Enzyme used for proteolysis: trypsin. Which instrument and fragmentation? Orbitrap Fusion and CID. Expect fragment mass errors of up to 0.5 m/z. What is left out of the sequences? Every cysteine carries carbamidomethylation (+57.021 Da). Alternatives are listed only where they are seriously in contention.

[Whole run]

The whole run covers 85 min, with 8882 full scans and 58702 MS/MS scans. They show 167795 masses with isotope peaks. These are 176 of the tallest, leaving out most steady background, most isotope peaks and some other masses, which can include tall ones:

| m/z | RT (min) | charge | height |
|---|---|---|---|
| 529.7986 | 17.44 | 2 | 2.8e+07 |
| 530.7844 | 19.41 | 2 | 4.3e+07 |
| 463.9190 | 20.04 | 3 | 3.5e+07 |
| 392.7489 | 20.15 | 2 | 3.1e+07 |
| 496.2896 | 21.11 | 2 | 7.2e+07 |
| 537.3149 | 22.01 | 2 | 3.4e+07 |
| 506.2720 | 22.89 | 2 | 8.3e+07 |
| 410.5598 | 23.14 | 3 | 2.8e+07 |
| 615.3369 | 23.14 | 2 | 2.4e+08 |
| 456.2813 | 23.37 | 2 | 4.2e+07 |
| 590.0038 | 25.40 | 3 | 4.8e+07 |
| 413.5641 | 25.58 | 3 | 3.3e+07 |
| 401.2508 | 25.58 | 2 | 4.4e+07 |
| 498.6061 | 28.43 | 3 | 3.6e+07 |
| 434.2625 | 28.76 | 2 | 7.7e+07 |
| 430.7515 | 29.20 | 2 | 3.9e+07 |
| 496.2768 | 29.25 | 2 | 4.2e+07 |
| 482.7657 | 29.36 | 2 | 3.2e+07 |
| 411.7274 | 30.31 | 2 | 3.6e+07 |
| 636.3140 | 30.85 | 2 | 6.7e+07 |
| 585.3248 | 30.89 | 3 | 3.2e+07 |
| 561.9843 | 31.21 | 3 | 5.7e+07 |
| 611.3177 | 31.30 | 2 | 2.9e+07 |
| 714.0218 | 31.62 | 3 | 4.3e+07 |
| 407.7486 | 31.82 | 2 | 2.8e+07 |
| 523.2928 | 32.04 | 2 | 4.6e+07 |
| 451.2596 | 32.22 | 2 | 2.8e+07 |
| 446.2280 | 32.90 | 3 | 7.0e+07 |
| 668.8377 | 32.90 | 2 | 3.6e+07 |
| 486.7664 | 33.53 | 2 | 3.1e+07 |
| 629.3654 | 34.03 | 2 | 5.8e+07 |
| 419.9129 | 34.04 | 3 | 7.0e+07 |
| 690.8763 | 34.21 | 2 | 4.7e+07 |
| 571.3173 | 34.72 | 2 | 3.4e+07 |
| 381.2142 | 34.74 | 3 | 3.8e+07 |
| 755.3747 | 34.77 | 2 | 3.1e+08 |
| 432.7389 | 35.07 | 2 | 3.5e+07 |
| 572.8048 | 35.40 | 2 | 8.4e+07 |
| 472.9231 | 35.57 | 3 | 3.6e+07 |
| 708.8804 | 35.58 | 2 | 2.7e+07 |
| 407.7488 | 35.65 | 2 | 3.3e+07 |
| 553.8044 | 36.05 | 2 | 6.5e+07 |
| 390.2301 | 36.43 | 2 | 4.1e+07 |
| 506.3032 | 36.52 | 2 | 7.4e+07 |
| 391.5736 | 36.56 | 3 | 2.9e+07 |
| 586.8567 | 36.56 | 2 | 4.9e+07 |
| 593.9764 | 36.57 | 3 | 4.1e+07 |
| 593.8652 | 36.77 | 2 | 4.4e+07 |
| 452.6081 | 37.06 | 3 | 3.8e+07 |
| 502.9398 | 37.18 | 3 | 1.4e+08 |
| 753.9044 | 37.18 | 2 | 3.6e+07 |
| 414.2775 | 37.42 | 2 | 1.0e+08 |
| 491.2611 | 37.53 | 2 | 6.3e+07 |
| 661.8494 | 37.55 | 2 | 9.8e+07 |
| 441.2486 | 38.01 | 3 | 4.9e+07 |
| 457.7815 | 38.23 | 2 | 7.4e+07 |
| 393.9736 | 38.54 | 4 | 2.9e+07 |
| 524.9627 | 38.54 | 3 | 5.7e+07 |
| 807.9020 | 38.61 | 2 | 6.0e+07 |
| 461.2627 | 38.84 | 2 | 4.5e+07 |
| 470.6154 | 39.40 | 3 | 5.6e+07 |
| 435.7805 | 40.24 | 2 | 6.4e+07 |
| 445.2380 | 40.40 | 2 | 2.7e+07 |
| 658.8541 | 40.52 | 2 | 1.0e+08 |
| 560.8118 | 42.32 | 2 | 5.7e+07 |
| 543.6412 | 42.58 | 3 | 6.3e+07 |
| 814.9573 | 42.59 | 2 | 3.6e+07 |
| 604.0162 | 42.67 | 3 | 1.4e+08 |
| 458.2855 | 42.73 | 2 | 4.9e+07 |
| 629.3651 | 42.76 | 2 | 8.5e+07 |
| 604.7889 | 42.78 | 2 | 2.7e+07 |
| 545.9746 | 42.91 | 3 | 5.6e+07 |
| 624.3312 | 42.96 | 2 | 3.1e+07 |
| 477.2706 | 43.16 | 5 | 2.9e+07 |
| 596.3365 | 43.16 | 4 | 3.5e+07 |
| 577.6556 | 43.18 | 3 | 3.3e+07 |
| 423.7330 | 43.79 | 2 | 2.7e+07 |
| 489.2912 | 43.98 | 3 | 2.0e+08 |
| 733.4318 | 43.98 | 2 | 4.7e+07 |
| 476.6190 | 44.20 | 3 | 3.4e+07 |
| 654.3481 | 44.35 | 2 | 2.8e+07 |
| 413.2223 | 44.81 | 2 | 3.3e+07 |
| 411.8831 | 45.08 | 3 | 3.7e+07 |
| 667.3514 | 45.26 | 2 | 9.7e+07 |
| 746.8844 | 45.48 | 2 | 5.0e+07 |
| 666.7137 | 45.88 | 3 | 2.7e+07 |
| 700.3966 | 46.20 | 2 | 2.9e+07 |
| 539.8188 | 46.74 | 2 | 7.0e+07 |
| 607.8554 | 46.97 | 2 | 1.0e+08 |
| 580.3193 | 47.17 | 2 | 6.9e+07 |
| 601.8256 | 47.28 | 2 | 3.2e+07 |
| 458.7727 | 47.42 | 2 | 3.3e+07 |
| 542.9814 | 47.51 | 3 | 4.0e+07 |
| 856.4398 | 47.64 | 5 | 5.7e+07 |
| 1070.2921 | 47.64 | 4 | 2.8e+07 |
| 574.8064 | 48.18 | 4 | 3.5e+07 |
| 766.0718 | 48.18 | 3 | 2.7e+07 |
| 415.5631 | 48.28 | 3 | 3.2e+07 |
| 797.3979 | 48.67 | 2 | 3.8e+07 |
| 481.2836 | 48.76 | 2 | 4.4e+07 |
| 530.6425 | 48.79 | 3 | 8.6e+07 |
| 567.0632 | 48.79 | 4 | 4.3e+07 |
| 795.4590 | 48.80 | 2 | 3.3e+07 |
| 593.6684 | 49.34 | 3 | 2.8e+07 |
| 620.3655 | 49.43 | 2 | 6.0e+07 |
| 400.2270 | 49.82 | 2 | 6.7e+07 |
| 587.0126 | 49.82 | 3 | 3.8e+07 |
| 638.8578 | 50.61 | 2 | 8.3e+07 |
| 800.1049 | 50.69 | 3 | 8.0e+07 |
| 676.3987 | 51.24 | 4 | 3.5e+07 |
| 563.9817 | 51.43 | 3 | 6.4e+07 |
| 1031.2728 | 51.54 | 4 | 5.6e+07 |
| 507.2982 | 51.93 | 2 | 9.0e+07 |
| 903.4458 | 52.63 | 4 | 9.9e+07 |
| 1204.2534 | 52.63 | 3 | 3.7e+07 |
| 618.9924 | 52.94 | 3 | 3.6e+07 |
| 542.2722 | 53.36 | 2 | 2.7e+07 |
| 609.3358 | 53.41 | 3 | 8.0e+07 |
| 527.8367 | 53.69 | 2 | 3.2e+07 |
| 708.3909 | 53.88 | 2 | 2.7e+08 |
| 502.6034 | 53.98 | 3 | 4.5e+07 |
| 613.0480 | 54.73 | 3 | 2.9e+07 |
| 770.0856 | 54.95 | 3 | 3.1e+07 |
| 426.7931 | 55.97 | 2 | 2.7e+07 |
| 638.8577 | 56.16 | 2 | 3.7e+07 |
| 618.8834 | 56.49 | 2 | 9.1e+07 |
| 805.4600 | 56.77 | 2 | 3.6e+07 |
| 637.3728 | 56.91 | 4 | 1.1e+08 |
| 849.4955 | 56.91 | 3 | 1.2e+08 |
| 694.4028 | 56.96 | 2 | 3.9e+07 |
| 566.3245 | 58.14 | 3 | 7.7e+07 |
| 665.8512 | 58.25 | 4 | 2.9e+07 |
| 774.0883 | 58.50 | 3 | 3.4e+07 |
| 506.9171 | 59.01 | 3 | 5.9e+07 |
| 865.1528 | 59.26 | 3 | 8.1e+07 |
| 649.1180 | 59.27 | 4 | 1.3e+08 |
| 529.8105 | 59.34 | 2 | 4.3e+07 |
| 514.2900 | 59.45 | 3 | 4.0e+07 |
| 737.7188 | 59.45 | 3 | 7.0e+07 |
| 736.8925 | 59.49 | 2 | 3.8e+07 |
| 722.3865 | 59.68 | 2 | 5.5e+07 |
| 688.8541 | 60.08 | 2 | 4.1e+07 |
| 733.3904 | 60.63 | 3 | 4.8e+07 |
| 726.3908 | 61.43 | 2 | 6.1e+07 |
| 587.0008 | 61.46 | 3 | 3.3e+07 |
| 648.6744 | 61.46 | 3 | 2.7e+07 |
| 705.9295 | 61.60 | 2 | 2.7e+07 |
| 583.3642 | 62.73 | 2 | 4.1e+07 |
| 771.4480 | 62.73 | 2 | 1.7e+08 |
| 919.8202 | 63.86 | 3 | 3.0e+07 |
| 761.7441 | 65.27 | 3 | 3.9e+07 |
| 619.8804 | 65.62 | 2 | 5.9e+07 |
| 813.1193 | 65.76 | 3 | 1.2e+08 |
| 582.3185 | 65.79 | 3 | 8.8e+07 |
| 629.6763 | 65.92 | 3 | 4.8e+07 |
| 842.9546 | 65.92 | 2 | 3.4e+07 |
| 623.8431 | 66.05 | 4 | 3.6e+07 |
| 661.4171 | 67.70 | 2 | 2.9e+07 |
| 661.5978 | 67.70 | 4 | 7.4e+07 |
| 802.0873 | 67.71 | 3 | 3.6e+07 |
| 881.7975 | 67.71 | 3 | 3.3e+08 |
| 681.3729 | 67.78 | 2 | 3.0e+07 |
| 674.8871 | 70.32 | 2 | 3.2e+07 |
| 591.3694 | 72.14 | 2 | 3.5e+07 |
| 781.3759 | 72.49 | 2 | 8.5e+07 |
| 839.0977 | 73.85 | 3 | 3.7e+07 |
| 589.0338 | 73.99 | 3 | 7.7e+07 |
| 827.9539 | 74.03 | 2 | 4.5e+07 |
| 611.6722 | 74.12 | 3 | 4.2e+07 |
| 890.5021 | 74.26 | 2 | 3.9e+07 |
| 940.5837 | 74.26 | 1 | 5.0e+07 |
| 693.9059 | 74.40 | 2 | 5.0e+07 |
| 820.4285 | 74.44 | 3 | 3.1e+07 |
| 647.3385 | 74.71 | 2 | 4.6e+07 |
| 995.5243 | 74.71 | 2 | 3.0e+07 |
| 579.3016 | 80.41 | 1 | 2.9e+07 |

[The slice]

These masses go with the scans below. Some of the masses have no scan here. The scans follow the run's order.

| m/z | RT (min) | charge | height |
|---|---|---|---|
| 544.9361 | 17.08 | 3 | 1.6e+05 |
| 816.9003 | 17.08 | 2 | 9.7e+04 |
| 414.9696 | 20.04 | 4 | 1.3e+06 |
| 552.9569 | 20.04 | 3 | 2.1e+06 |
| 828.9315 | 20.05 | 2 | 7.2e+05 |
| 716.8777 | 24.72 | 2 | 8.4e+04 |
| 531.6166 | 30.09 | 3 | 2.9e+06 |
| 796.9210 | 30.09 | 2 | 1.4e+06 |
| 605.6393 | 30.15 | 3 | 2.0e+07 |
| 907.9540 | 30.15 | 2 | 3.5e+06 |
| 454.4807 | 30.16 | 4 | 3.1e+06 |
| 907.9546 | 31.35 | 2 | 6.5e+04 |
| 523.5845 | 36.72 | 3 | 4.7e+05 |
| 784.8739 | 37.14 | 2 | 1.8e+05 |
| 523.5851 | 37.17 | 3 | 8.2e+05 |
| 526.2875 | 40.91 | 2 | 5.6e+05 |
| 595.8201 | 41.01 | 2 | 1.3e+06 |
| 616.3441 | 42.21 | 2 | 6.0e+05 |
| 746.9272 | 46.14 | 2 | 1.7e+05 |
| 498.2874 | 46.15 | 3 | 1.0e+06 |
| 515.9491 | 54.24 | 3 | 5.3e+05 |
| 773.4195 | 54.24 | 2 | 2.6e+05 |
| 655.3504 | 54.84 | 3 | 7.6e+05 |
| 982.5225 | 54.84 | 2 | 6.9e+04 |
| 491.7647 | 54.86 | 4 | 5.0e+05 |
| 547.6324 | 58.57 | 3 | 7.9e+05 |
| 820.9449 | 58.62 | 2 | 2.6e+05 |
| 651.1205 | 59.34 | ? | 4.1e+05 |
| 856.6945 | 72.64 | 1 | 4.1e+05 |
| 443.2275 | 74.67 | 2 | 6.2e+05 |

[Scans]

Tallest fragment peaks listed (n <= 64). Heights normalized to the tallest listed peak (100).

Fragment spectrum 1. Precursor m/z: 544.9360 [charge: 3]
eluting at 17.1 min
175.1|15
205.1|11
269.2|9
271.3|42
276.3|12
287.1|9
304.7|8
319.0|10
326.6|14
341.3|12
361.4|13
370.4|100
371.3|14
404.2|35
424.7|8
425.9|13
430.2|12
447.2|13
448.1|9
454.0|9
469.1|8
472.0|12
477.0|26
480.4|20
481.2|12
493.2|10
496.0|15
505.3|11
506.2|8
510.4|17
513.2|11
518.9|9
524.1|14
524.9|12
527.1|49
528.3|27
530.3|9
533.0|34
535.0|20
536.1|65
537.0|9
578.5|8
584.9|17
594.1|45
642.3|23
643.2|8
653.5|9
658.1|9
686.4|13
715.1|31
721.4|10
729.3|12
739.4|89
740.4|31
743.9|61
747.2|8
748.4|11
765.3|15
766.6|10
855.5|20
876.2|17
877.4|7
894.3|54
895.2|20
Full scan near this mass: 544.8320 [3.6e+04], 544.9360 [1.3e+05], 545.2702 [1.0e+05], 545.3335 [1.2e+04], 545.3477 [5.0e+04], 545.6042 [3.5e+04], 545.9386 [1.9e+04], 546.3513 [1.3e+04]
Fragment annotation:
  175.1 y1
  404.2 y3
  271.3 y4^2
  642.3 y5
  739.4 y6
  370.4 y6^2
  594.1 y11^2
  658.1 y12^2
  686.4 y13^2
  715.1 y14^2
  205.1 b2
  319.0 b4
  447.2 b5
  765.3 b9
  894.3 b10
  430.2 b5-17
  643.2 y5 M+1
  740.4 y6 M+1
  895.2 b10 M+1
Rank 1: FGGGKSSGSEPTHQTR - confident

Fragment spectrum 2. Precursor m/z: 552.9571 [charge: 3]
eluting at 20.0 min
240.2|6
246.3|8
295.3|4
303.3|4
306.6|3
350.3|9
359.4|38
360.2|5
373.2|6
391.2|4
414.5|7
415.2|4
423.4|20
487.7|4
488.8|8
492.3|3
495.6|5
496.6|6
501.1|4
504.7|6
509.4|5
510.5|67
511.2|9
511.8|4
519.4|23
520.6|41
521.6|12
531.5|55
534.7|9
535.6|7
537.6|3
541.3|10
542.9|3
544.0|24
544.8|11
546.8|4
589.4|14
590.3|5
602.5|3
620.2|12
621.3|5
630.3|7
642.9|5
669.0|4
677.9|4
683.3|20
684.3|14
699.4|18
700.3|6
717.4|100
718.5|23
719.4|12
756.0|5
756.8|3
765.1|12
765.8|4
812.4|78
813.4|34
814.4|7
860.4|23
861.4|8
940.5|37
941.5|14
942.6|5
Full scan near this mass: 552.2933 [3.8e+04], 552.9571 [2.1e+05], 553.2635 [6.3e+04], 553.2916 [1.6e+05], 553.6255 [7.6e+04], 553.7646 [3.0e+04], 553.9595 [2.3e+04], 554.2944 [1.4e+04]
Fragment annotation:
  303.3 y2
  519.4 y4
  717.4 y6
  359.4 y6^2
  423.4 y7^2
  487.7 y8^2
  642.9 y10^2
  373.2 b3
  683.3 b5
  812.4 b6
  940.5 b7
  677.9 b11^2
  756.0 b12^2
  350.3 y6-18^2
  510.5 b8-18^2
  492.3 a4
  718.5 y6 M+1
  813.4 b6 M+1
  941.5 b7 M+1
Rank 1: SREFYEKPTSERK - confident

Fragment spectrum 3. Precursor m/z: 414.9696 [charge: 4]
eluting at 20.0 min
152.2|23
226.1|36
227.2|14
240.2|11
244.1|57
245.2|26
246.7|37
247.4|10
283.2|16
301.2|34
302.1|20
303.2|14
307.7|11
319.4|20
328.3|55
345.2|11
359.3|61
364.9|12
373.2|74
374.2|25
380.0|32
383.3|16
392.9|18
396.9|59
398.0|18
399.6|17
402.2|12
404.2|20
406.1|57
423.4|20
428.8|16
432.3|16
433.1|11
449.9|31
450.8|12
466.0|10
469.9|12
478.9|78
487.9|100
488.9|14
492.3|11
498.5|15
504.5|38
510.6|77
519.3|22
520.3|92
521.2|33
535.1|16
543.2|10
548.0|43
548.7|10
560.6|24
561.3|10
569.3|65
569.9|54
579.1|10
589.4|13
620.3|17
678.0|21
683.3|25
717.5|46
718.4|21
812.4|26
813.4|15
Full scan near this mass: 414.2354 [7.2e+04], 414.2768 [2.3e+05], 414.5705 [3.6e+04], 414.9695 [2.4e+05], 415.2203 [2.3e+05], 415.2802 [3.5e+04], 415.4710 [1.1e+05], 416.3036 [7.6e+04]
The same neutral mass as scan 2, in a different charge state and at about the same time. The peaks in common include scan 2's b6, b11^2, y2, y4, y6, y6^2, y7^2 and y8^2.
Fragment annotation:
  303.2 y2
  152.2 y2^2
  432.3 y3
  519.3 y4
  620.3 y5
  717.5 y6
  359.3 y6^2
  423.4 y7^2
  487.9 y8^2
  569.3 y9^2
  380.0 y9^3
  244.1 b2
  373.2 b3
  520.3 b4
  683.3 b5
  812.4 b6
  678.0 b11^2
  504.5 b12^3
  226.1 b2-18
  345.2 a3
  492.3 a4
  374.2 b3 M+1
  521.2 b4 M+1
  718.4 y6 M+1
  813.4 b6 M+1
Rank 1: SREFYEKPTSERK - confident

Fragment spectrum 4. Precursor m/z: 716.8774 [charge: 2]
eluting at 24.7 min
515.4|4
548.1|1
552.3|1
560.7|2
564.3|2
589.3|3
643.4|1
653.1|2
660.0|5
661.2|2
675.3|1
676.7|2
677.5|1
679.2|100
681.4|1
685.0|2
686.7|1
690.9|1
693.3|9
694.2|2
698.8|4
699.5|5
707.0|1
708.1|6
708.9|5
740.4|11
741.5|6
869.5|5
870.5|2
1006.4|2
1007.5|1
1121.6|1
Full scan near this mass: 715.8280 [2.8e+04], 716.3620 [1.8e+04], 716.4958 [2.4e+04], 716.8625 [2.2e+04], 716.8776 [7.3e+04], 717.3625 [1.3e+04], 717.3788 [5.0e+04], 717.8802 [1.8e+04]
Fragment annotation:
  515.4 y5
  643.4 y6
  740.4 y7
  869.5 y8
  560.7 y10^2
  564.3 b6
  693.3 b7
  708.1 prec-18^2
  694.2 b7 M+1
  741.5 y7 M+1
  870.5 y8 M+1
Rank 1: AGLANHEPQPTAAR - confident

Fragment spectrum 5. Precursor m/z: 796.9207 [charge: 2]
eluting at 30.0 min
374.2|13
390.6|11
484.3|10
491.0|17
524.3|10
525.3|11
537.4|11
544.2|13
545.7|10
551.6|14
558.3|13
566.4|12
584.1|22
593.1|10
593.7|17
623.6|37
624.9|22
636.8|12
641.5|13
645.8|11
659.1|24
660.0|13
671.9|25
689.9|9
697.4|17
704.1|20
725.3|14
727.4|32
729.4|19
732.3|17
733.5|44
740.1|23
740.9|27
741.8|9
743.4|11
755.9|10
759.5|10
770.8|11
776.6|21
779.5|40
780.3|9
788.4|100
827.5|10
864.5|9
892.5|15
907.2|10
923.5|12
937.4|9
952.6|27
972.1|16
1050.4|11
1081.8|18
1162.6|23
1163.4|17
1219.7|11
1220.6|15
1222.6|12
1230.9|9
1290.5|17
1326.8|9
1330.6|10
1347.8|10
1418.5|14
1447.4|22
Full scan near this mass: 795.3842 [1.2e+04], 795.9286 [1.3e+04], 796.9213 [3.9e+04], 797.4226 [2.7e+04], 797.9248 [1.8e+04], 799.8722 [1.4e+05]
Fragment annotation:
  374.2 y4
  544.2 y6
  729.4 y8
  892.5 y9
  740.1 y14^2
  864.5 b8
  1162.6 b11
  1290.5 b13
  1330.6 b14-17
  1163.4 b11 M+1
Rank 1: GGRNQSTYANLGAGVK - confident

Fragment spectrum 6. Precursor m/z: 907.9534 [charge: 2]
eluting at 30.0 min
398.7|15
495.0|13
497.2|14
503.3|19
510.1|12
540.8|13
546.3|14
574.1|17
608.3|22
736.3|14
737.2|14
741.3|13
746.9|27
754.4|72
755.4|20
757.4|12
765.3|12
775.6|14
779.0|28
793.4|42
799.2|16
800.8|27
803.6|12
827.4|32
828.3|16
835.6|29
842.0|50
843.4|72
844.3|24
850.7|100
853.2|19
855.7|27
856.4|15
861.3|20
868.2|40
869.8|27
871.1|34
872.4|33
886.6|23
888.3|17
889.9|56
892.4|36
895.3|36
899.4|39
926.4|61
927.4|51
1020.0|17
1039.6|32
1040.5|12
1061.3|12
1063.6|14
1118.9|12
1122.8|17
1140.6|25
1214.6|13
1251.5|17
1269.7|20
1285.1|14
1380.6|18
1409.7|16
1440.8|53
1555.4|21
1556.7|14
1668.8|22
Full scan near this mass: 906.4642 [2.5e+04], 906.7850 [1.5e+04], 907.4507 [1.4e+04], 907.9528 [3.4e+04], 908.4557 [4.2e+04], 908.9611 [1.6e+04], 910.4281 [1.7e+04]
Fragment annotation:
  503.3 y4
  754.4 y7
  926.4 y9
  1039.6 y10
  1140.6 y11
  1269.7 y12
  800.8 y15^2
  850.7 y16^2
  546.3 b5
  1440.8 b14
  1668.8 b16
  736.3 y7-18
  1380.6 y13-18
  755.4 y7 M+1
  1040.5 y10 M+1
Rank 1: DVTTEETIGDGGHKDIK - confident

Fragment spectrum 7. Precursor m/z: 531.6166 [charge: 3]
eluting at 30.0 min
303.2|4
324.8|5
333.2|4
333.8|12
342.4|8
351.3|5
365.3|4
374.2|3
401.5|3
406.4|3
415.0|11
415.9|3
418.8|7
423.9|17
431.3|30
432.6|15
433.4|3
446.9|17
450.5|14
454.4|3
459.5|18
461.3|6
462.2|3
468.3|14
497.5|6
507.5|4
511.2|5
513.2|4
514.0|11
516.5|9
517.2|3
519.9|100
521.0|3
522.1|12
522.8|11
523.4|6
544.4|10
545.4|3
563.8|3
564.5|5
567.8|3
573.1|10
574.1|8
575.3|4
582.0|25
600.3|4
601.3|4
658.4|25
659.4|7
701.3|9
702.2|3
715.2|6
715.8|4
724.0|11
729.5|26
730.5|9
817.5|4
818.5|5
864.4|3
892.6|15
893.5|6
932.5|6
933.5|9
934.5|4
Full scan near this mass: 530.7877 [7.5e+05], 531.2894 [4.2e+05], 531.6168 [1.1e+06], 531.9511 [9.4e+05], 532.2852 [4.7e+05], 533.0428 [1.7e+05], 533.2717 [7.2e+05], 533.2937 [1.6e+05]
Same neutral mass as scan 5, in a different charge state and at about the same time. Recurring here: scan 5's b8, y4, y6, y8 and y9.
Fragment annotation:
  303.2 y3
  374.2 y4
  431.3 y5
  544.4 y6
  658.4 y7
  729.5 y8
  365.3 y8^2
  892.6 y9
  446.9 y9^2
  600.3 b6
  701.3 b7
  864.4 b8
  468.3 b9^2
  582.0 b11^2
  724.0 b15^2
  423.9 b8-18^2
  516.5 b10-18^2
  545.4 y6 M+1
  659.4 y7 M+1
  702.2 b7 M+1
  730.5 y8 M+1
  893.5 y9 M+1
Rank 1: GGRNQSTYANLGAGVK - confident

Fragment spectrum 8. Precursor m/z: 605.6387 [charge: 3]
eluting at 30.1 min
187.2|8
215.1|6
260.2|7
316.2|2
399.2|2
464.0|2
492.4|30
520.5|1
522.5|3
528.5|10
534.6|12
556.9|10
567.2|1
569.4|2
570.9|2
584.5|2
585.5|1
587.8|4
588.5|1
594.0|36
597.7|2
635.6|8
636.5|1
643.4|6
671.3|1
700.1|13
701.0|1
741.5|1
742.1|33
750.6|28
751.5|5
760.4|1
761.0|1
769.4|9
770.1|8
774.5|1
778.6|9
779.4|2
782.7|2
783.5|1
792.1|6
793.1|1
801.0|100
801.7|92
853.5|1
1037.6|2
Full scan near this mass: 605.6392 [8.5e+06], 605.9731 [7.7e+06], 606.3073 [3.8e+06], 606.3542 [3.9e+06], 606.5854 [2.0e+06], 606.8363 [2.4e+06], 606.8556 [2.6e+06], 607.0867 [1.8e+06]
Fragment annotation:
  260.2 y2
  464.0 y9^2
  570.9 y11^2
  635.6 y12^2
  700.1 y13^2
  750.6 y14^2
  801.0 y15^2
  534.6 y15^3
  215.1 b2
  316.2 b3
  778.6 b15^2
  556.9 b16^3
  792.1 y15-18^2
  522.5 b10-18^2
  769.4 b15-18^2
  187.2 a2
Rank 1: DVTTEETIGDGGHKDIK - confident

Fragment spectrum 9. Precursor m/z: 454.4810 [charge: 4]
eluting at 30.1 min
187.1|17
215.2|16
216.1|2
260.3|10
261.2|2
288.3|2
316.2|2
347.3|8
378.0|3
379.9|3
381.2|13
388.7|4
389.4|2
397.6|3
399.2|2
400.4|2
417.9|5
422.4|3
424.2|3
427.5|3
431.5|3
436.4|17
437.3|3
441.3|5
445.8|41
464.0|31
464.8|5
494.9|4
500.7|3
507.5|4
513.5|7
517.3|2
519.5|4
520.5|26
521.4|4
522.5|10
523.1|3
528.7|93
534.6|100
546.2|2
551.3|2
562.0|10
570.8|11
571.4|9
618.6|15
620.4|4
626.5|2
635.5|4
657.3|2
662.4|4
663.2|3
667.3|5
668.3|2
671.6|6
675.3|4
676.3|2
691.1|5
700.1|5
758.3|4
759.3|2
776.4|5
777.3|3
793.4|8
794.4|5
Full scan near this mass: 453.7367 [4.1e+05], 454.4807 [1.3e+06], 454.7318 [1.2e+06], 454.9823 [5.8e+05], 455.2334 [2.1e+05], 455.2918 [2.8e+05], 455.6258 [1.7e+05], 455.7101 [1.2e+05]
The same neutral mass as scan 8, in a different charge state and at about the same time. The peaks in common include that scan's b2, b3, y2, y9^2, y11^2 and y15^3.
Fragment annotation:
  260.3 y2
  464.0 y9^2
  520.5 y10^2
  570.8 y11^2
  381.2 y11^3
  534.6 y15^3
  215.2 b2
  316.2 b3
  546.2 b5
  675.3 b6
  776.4 b7
  436.4 b8-18^2
  522.5 b10-18^2
  187.1 a2
  676.3 b6 M+1
  777.3 b7 M+1
Rank 1: DVTTEETIGDGGHKDIK - confident

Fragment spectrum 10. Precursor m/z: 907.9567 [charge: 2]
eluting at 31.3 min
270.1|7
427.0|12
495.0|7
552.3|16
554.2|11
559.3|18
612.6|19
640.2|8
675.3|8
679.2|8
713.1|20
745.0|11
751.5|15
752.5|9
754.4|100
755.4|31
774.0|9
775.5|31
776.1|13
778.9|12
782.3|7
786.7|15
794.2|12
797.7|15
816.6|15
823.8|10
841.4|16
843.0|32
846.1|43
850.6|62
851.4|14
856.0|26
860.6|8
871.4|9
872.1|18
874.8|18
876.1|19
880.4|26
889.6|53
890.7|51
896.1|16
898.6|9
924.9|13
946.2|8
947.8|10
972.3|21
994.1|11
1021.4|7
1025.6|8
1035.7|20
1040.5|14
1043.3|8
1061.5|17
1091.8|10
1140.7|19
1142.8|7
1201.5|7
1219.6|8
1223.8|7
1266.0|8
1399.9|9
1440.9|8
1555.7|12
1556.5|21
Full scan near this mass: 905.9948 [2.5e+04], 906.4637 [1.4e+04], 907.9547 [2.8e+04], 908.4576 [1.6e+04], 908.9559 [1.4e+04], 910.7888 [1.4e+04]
Same precursor as scan 6. Recurring here: that scan's b14, y7, y11 and y16^2.
Fragment annotation:
  640.2 y5
  754.4 y7
  1140.7 y11
  850.6 y16^2
  675.3 b6
  889.6 b8
  1061.5 b10
  1440.9 b14
  1555.7 b15
  871.4 b8-18
  755.4 y7 M+1
Rank 1: DVTTEETIGDGGHKDIK - confident

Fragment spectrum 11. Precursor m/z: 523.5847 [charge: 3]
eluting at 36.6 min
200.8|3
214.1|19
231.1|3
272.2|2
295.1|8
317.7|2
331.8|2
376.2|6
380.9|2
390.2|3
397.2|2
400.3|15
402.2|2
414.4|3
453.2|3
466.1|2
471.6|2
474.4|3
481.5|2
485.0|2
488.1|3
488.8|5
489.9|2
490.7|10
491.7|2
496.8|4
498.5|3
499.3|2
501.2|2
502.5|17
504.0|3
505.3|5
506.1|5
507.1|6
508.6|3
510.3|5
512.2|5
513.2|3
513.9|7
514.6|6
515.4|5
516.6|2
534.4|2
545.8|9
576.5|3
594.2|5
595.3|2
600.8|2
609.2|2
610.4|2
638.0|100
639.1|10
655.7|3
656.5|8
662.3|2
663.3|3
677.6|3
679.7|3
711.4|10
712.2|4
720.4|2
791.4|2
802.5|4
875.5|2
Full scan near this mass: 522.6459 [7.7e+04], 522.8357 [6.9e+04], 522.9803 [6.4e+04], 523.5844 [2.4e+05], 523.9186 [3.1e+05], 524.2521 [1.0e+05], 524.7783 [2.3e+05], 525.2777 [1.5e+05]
Fragment annotation:
  400.3 y3
  662.3 y5
  791.4 y6
  545.8 y9^2
  638.0 y11^2
  711.4 y12^2
  295.1 b2
  594.2 b5
  595.3 b5 M+1
Rank 1: FM(ox)GQNPSEFDPRK - confident

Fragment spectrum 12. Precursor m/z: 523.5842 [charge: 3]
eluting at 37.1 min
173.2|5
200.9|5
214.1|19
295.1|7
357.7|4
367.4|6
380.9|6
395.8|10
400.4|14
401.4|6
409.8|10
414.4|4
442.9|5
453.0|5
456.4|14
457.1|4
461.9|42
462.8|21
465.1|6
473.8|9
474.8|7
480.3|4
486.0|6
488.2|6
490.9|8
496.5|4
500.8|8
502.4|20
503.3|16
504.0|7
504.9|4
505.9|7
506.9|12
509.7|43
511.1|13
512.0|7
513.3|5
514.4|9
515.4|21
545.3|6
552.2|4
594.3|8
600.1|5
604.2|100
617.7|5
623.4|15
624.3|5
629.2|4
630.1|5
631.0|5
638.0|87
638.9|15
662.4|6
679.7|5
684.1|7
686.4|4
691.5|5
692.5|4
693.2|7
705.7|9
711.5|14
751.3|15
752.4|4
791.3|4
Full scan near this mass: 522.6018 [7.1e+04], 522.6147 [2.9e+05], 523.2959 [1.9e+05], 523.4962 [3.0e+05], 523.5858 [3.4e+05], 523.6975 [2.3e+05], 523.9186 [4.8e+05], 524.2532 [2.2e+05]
The same precursor as scan 11. Recurring here: scan 11's b2, b5, y3, y5, y9^2, y11^2 and y12^2.
Fragment annotation:
  400.4 y3
  515.4 y4
  662.4 y5
  545.3 y9^2
  638.0 y11^2
  711.5 y12^2
  295.1 b2
  480.3 b4
  594.3 b5
Rank 1: FM(ox)GQNPSEFDPRK - confident

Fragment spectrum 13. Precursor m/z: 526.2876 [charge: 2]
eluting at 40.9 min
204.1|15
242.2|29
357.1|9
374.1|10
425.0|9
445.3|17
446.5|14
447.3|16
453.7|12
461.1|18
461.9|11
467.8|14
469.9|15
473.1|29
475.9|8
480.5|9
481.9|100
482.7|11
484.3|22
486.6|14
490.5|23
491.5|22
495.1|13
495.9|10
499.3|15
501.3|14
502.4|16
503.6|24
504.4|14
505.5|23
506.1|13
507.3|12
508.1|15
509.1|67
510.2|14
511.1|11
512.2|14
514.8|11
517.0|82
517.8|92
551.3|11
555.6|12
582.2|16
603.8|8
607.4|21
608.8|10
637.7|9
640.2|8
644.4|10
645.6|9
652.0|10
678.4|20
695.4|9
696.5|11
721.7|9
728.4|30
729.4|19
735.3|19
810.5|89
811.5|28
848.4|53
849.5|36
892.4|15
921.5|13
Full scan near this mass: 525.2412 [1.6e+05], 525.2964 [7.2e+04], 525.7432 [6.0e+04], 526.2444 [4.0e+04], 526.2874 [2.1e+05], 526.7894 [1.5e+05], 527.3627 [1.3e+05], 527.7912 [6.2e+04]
Fragment annotation:
  204.1 y2
  374.1 y4
  445.3 y5
  582.2 y6
  695.4 y7
  810.5 y8
  242.2 b2
  357.1 b3
  607.4 b5
  678.4 b6
  735.3 b7
  848.4 b8
  481.9 b9^2
  517.0 prec-18^2
  811.5 y8 M+1
  849.5 b8 M+1
Rank 1: LQDLHAGINA - confident

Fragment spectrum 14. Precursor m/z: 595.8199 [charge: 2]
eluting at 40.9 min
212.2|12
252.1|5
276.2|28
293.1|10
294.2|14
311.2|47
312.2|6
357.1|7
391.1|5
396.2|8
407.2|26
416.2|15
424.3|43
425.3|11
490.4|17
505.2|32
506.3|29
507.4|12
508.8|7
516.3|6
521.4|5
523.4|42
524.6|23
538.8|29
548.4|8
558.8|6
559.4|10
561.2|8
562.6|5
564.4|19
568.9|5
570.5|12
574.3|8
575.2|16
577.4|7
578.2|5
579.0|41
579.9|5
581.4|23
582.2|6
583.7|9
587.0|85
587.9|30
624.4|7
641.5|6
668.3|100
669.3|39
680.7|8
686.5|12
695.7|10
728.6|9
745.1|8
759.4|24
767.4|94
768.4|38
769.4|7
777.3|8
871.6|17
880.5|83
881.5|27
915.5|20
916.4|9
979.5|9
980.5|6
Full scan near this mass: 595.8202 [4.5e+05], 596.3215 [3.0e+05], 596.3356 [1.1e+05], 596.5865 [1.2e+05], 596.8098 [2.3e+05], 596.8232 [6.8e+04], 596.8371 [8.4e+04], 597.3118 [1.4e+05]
Fragment annotation:
  276.2 y2
  391.1 y3
  505.2 y4
  668.3 y5
  767.4 y6
  880.5 y7
  979.5 y8
  490.4 y8^2
  538.8 y9^2
  212.2 b2
  311.2 b3
  424.3 b4
  523.4 b5
  686.5 b6
  915.5 b8
  293.1 b3-18
  294.2 b3-17
  407.2 b4-17
  587.0 prec-18^2
  425.3 b4 M+1
  669.3 y5 M+1
  768.4 y6 M+1
  881.5 y7 M+1
  916.4 b8 M+1
  980.5 y8 M+1
Rank 1: NPVLVYNDTR - confident

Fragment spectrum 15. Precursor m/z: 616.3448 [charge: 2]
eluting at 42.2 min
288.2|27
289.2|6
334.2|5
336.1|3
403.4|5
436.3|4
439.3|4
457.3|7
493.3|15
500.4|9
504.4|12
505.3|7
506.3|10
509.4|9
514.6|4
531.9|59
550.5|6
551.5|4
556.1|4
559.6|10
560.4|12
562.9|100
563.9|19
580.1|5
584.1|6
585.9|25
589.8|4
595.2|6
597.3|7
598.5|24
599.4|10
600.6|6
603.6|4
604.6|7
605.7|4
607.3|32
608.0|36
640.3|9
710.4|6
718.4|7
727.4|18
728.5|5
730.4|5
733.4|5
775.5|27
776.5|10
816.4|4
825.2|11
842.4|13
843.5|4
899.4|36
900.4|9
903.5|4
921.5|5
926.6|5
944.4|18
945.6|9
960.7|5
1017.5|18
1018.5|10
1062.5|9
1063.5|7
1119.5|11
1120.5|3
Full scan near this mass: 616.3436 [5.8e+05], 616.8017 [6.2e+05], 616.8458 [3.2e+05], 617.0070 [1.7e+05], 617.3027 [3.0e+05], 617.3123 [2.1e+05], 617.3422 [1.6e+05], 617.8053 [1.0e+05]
Fragment annotation:
  288.2 y2
  403.4 y3
  504.4 y4
  718.4 y6
  775.5 y7
  903.5 y8
  1017.5 y10
  509.4 y10^2
  457.3 b5
  728.5 b8
  944.4 b10
  500.4 y10-18^2
  439.3 b5-18
  597.3 b7-18
  710.4 b8-18
  926.6 b10-18
  607.3 prec-18^2
  776.5 y7 M+1
  945.6 b10 M+1
  1018.5 y10 M+1
Rank 1: LTGGQGTLTDLR - confident

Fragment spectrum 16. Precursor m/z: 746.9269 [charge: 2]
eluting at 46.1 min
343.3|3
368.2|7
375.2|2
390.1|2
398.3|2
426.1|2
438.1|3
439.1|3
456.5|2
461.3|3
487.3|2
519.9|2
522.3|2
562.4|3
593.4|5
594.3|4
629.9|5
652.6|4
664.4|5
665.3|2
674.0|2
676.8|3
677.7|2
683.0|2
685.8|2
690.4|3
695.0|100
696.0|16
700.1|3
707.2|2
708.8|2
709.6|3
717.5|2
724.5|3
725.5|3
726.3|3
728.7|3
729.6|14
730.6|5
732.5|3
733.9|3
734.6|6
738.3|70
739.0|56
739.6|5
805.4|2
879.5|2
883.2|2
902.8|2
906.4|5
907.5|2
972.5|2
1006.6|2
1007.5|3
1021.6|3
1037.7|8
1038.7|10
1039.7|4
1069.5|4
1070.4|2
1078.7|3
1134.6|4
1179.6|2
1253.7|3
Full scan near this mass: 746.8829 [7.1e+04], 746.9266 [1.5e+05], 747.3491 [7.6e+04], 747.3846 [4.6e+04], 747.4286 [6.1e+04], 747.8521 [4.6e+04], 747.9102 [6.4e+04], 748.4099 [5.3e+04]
Fragment annotation:
  343.3 y3
  593.4 y5
  1037.7 y9
  368.2 b3-17
  738.3 prec-18^2
Rank 1: QQQAPAYLHLPVK - confident

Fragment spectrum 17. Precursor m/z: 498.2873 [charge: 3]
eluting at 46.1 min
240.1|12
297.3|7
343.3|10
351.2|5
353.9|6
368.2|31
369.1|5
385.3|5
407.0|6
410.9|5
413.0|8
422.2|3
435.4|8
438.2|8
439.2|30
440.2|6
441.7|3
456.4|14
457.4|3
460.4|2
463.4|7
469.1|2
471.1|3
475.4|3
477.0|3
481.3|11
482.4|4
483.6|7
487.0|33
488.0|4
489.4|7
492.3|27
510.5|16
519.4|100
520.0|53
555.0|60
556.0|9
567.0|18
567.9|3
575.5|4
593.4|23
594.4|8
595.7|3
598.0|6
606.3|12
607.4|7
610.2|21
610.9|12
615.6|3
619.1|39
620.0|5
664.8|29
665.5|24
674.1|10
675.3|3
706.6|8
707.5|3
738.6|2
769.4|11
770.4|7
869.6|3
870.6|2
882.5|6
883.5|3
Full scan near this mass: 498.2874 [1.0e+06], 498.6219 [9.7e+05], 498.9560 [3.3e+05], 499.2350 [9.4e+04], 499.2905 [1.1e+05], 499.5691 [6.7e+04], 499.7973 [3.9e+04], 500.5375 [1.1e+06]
Fragment annotation:
  343.3 y3
  456.4 y4
  593.4 y5
  706.6 y6
  353.9 y6^2
  869.6 y7
  435.4 y7^2
  555.0 y10^2
  619.1 y11^2
  674.1 b12^2
  240.1 b2-17
  368.2 b3-17
  606.3 b6-18
  769.4 b7-18
  882.5 b8-18
  567.0 b10-18^2
  664.8 b12-18^2
  510.5 b9-18^2 or y9-18^2
  519.4 y9^2 or b9^2
  492.3 prec-18^3
  369.1 b3-17 M+1
  457.4 y4 M+1
  594.4 y5 M+1
  707.5 y6 M+1
Rank 1: QQQAPAYLHLPVK - confident

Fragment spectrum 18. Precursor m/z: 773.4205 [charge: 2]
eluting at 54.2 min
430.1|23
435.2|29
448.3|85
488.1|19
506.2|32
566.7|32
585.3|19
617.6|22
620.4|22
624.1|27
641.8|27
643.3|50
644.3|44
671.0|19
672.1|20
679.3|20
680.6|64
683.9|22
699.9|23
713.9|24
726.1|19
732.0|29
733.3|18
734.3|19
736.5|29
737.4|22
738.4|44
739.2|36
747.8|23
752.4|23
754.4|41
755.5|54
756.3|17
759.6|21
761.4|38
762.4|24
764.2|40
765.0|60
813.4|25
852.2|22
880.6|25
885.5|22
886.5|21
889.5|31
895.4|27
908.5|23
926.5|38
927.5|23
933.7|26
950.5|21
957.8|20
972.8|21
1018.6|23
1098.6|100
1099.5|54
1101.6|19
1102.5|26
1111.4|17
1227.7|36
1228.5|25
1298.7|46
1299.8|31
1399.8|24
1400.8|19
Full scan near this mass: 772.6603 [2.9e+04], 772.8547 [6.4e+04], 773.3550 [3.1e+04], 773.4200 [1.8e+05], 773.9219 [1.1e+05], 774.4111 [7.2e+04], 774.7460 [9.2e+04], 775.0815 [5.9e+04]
Fragment annotation:
  448.3 y4
  620.4 y6
  733.3 y7
  889.5 y8
  1018.6 y9
  624.1 y11^2
  680.6 y12^2
  813.4 b7
  926.5 b8
  1098.6 b10
  1227.7 b11
  1298.7 b12
  1399.8 b13
  908.5 b8-18
  764.2 prec-18^2
  927.5 b8 M+1
  1099.5 b10 M+1
  1228.5 b11 M+1
  1299.8 b12 M+1
  1400.8 b13 M+1
Rank 1: SVIDLERIGDEATK - confident

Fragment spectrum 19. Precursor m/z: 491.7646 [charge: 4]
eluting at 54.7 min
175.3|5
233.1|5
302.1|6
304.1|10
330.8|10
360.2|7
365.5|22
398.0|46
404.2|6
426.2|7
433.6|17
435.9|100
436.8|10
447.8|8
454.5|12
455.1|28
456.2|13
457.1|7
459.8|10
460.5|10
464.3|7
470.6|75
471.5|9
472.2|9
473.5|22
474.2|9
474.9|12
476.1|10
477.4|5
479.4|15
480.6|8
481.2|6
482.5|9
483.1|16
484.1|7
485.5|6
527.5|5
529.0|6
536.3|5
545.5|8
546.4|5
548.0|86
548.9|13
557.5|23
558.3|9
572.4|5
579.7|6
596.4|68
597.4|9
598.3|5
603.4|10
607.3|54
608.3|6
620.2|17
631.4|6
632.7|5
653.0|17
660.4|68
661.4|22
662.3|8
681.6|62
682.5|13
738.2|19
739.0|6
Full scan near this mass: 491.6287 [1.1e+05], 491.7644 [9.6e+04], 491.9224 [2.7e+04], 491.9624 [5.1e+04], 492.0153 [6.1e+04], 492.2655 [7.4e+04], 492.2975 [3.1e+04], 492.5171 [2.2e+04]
Fragment annotation:
  304.1 y2
  603.4 y4
  660.4 y5
  330.8 y5^2
  433.6 b8^2
  548.0 b10^2
  596.4 b11^2
  398.0 b11^3
  653.0 b12^2
  681.6 b13^2
  472.2 y3-18
  435.9 b12^3 or y7^2
  738.2 b14^2 or b7
  661.4 y5 M+1
Rank 1: TRGHQASQLDPLGLWER - confident

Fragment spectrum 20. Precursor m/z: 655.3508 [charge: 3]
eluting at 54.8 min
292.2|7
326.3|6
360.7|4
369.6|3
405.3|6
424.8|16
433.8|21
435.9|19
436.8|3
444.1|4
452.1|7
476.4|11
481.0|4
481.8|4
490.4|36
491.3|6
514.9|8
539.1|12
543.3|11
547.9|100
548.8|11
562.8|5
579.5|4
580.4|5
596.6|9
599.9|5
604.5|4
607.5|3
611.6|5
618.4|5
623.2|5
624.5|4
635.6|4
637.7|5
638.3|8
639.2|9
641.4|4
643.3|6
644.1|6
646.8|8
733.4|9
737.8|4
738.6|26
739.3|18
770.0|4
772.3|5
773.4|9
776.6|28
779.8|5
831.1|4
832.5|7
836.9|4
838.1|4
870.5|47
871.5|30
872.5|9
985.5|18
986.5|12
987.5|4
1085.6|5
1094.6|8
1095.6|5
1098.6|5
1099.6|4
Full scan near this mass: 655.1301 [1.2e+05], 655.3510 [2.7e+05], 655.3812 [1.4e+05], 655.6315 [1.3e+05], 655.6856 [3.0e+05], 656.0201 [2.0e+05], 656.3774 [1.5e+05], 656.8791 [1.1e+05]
Same neutral mass as scan 19, in a different charge state and at about the same time. The peaks in common include scan 19's b8^2, b10^2 and b11^2.
Fragment annotation:
  773.4 y6
  870.5 y7
  985.5 y8
  1098.6 y9
  580.4 b5
  433.8 b8^2
  1094.6 b10
  547.9 b10^2
  596.6 b11^2
  831.1 b15^2
  424.8 b8-18^2
  435.9 y7^2 or b12^3
  490.4 b9^2 or y3
  871.5 y7 M+1
  986.5 y8 M+1
  1095.6 b10 M+1
  1099.6 y9 M+1
Rank 1: TRGHQASQLDPLGLWER - confident

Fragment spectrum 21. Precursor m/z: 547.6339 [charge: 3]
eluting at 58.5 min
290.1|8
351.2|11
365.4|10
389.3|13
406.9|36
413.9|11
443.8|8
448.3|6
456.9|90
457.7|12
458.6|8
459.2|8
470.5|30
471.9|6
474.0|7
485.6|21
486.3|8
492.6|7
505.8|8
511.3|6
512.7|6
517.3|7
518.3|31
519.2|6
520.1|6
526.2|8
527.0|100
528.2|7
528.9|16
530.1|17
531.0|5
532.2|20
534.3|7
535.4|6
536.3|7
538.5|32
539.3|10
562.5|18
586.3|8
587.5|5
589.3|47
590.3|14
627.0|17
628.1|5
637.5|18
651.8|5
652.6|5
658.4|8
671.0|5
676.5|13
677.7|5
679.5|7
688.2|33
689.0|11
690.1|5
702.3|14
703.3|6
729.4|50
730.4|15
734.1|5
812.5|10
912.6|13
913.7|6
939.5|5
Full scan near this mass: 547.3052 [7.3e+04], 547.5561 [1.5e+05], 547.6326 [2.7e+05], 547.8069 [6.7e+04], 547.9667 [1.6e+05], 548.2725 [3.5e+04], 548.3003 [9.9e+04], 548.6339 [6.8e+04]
Fragment annotation:
  290.1 y2
  389.3 y3
  518.3 y4
  589.3 y5
  702.3 y6
  912.6 y8
  456.9 y8^2
  492.6 y9^2
  671.0 y12^2
  658.4 b6
  729.4 b7
  365.4 b7^2
  413.9 b8^2
  939.5 b9
  470.5 b9^2
  527.0 b10^2
  562.5 b11^2
  627.0 b12^2
  676.5 b13^2
  734.1 b14^2
  519.2 y4 M+1
  590.3 y5 M+1
  703.3 y6 M+1
  730.4 b7 M+1
  913.7 y8 M+1
Rank 1: SRGEDIAPLLAEVDR - confident

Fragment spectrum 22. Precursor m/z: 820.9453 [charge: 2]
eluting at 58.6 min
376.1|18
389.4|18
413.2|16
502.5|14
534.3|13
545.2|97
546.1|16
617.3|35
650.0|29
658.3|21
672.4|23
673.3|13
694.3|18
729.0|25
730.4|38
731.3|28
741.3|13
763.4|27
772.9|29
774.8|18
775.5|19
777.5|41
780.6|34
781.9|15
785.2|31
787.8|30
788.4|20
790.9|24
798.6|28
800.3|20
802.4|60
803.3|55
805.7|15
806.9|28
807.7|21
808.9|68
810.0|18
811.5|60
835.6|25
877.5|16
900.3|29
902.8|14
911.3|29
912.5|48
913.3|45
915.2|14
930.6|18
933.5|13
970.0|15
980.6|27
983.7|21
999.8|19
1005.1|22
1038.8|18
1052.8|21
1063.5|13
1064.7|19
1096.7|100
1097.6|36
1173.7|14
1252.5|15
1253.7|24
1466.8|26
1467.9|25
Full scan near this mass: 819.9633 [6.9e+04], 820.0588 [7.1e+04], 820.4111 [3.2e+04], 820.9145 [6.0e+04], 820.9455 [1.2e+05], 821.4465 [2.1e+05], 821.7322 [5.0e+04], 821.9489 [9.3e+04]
The same neutral mass as scan 21, in a different charge state and at about the same time. The peaks in common include that scan's b6, y3 and y8.
Fragment annotation:
  389.4 y3
  912.5 y8
  983.7 y9
  1096.7 y10
  777.5 y14^2
  545.2 b5
  658.3 b6
  1252.5 b12
  1466.8 b14
  413.2 b4-17
  811.5 prec-18^2
  546.1 b5 M+1
  1097.6 y10 M+1
  1467.9 b14 M+1
Rank 1: SRGEDIAPLLAEVDR - confident

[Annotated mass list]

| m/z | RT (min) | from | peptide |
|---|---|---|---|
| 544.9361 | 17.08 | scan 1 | FGGGKSSGSEPTHQTR |
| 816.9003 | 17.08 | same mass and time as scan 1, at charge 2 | FGGGKSSGSEPTHQTR |
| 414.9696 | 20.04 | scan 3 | SREFYEKPTSERK |
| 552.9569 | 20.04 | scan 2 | SREFYEKPTSERK |
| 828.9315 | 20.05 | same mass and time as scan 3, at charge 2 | SREFYEKPTSERK |
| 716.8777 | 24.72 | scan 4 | AGLANHEPQPTAAR |
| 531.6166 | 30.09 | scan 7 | GGRNQSTYANLGAGVK |
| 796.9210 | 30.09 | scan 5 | GGRNQSTYANLGAGVK |
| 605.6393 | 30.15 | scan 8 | DVTTEETIGDGGHKDIK |
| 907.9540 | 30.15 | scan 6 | DVTTEETIGDGGHKDIK |
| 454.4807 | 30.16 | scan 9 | DVTTEETIGDGGHKDIK |
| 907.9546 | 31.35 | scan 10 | DVTTEETIGDGGHKDIK |
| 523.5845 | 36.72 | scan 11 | FM(ox)GQNPSEFDPRK |
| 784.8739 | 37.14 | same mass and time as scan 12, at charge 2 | FM(ox)GQNPSEFDPRK |
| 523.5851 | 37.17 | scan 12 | FM(ox)GQNPSEFDPRK |
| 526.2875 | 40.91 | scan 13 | LQDLHAGINA |
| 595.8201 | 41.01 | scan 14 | NPVLVYNDTR |
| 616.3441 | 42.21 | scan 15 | LTGGQGTLTDLR |
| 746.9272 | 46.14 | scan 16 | QQQAPAYLHLPVK |
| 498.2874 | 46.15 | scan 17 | QQQAPAYLHLPVK |
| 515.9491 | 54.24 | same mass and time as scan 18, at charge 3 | SVIDLERIGDEATK |
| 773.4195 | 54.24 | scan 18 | SVIDLERIGDEATK |
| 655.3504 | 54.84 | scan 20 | TRGHQASQLDPLGLWER |
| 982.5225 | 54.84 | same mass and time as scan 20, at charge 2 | TRGHQASQLDPLGLWER |
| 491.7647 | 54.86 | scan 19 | TRGHQASQLDPLGLWER |
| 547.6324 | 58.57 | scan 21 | SRGEDIAPLLAEVDR |
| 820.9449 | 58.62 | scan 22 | SRGEDIAPLLAEVDR |
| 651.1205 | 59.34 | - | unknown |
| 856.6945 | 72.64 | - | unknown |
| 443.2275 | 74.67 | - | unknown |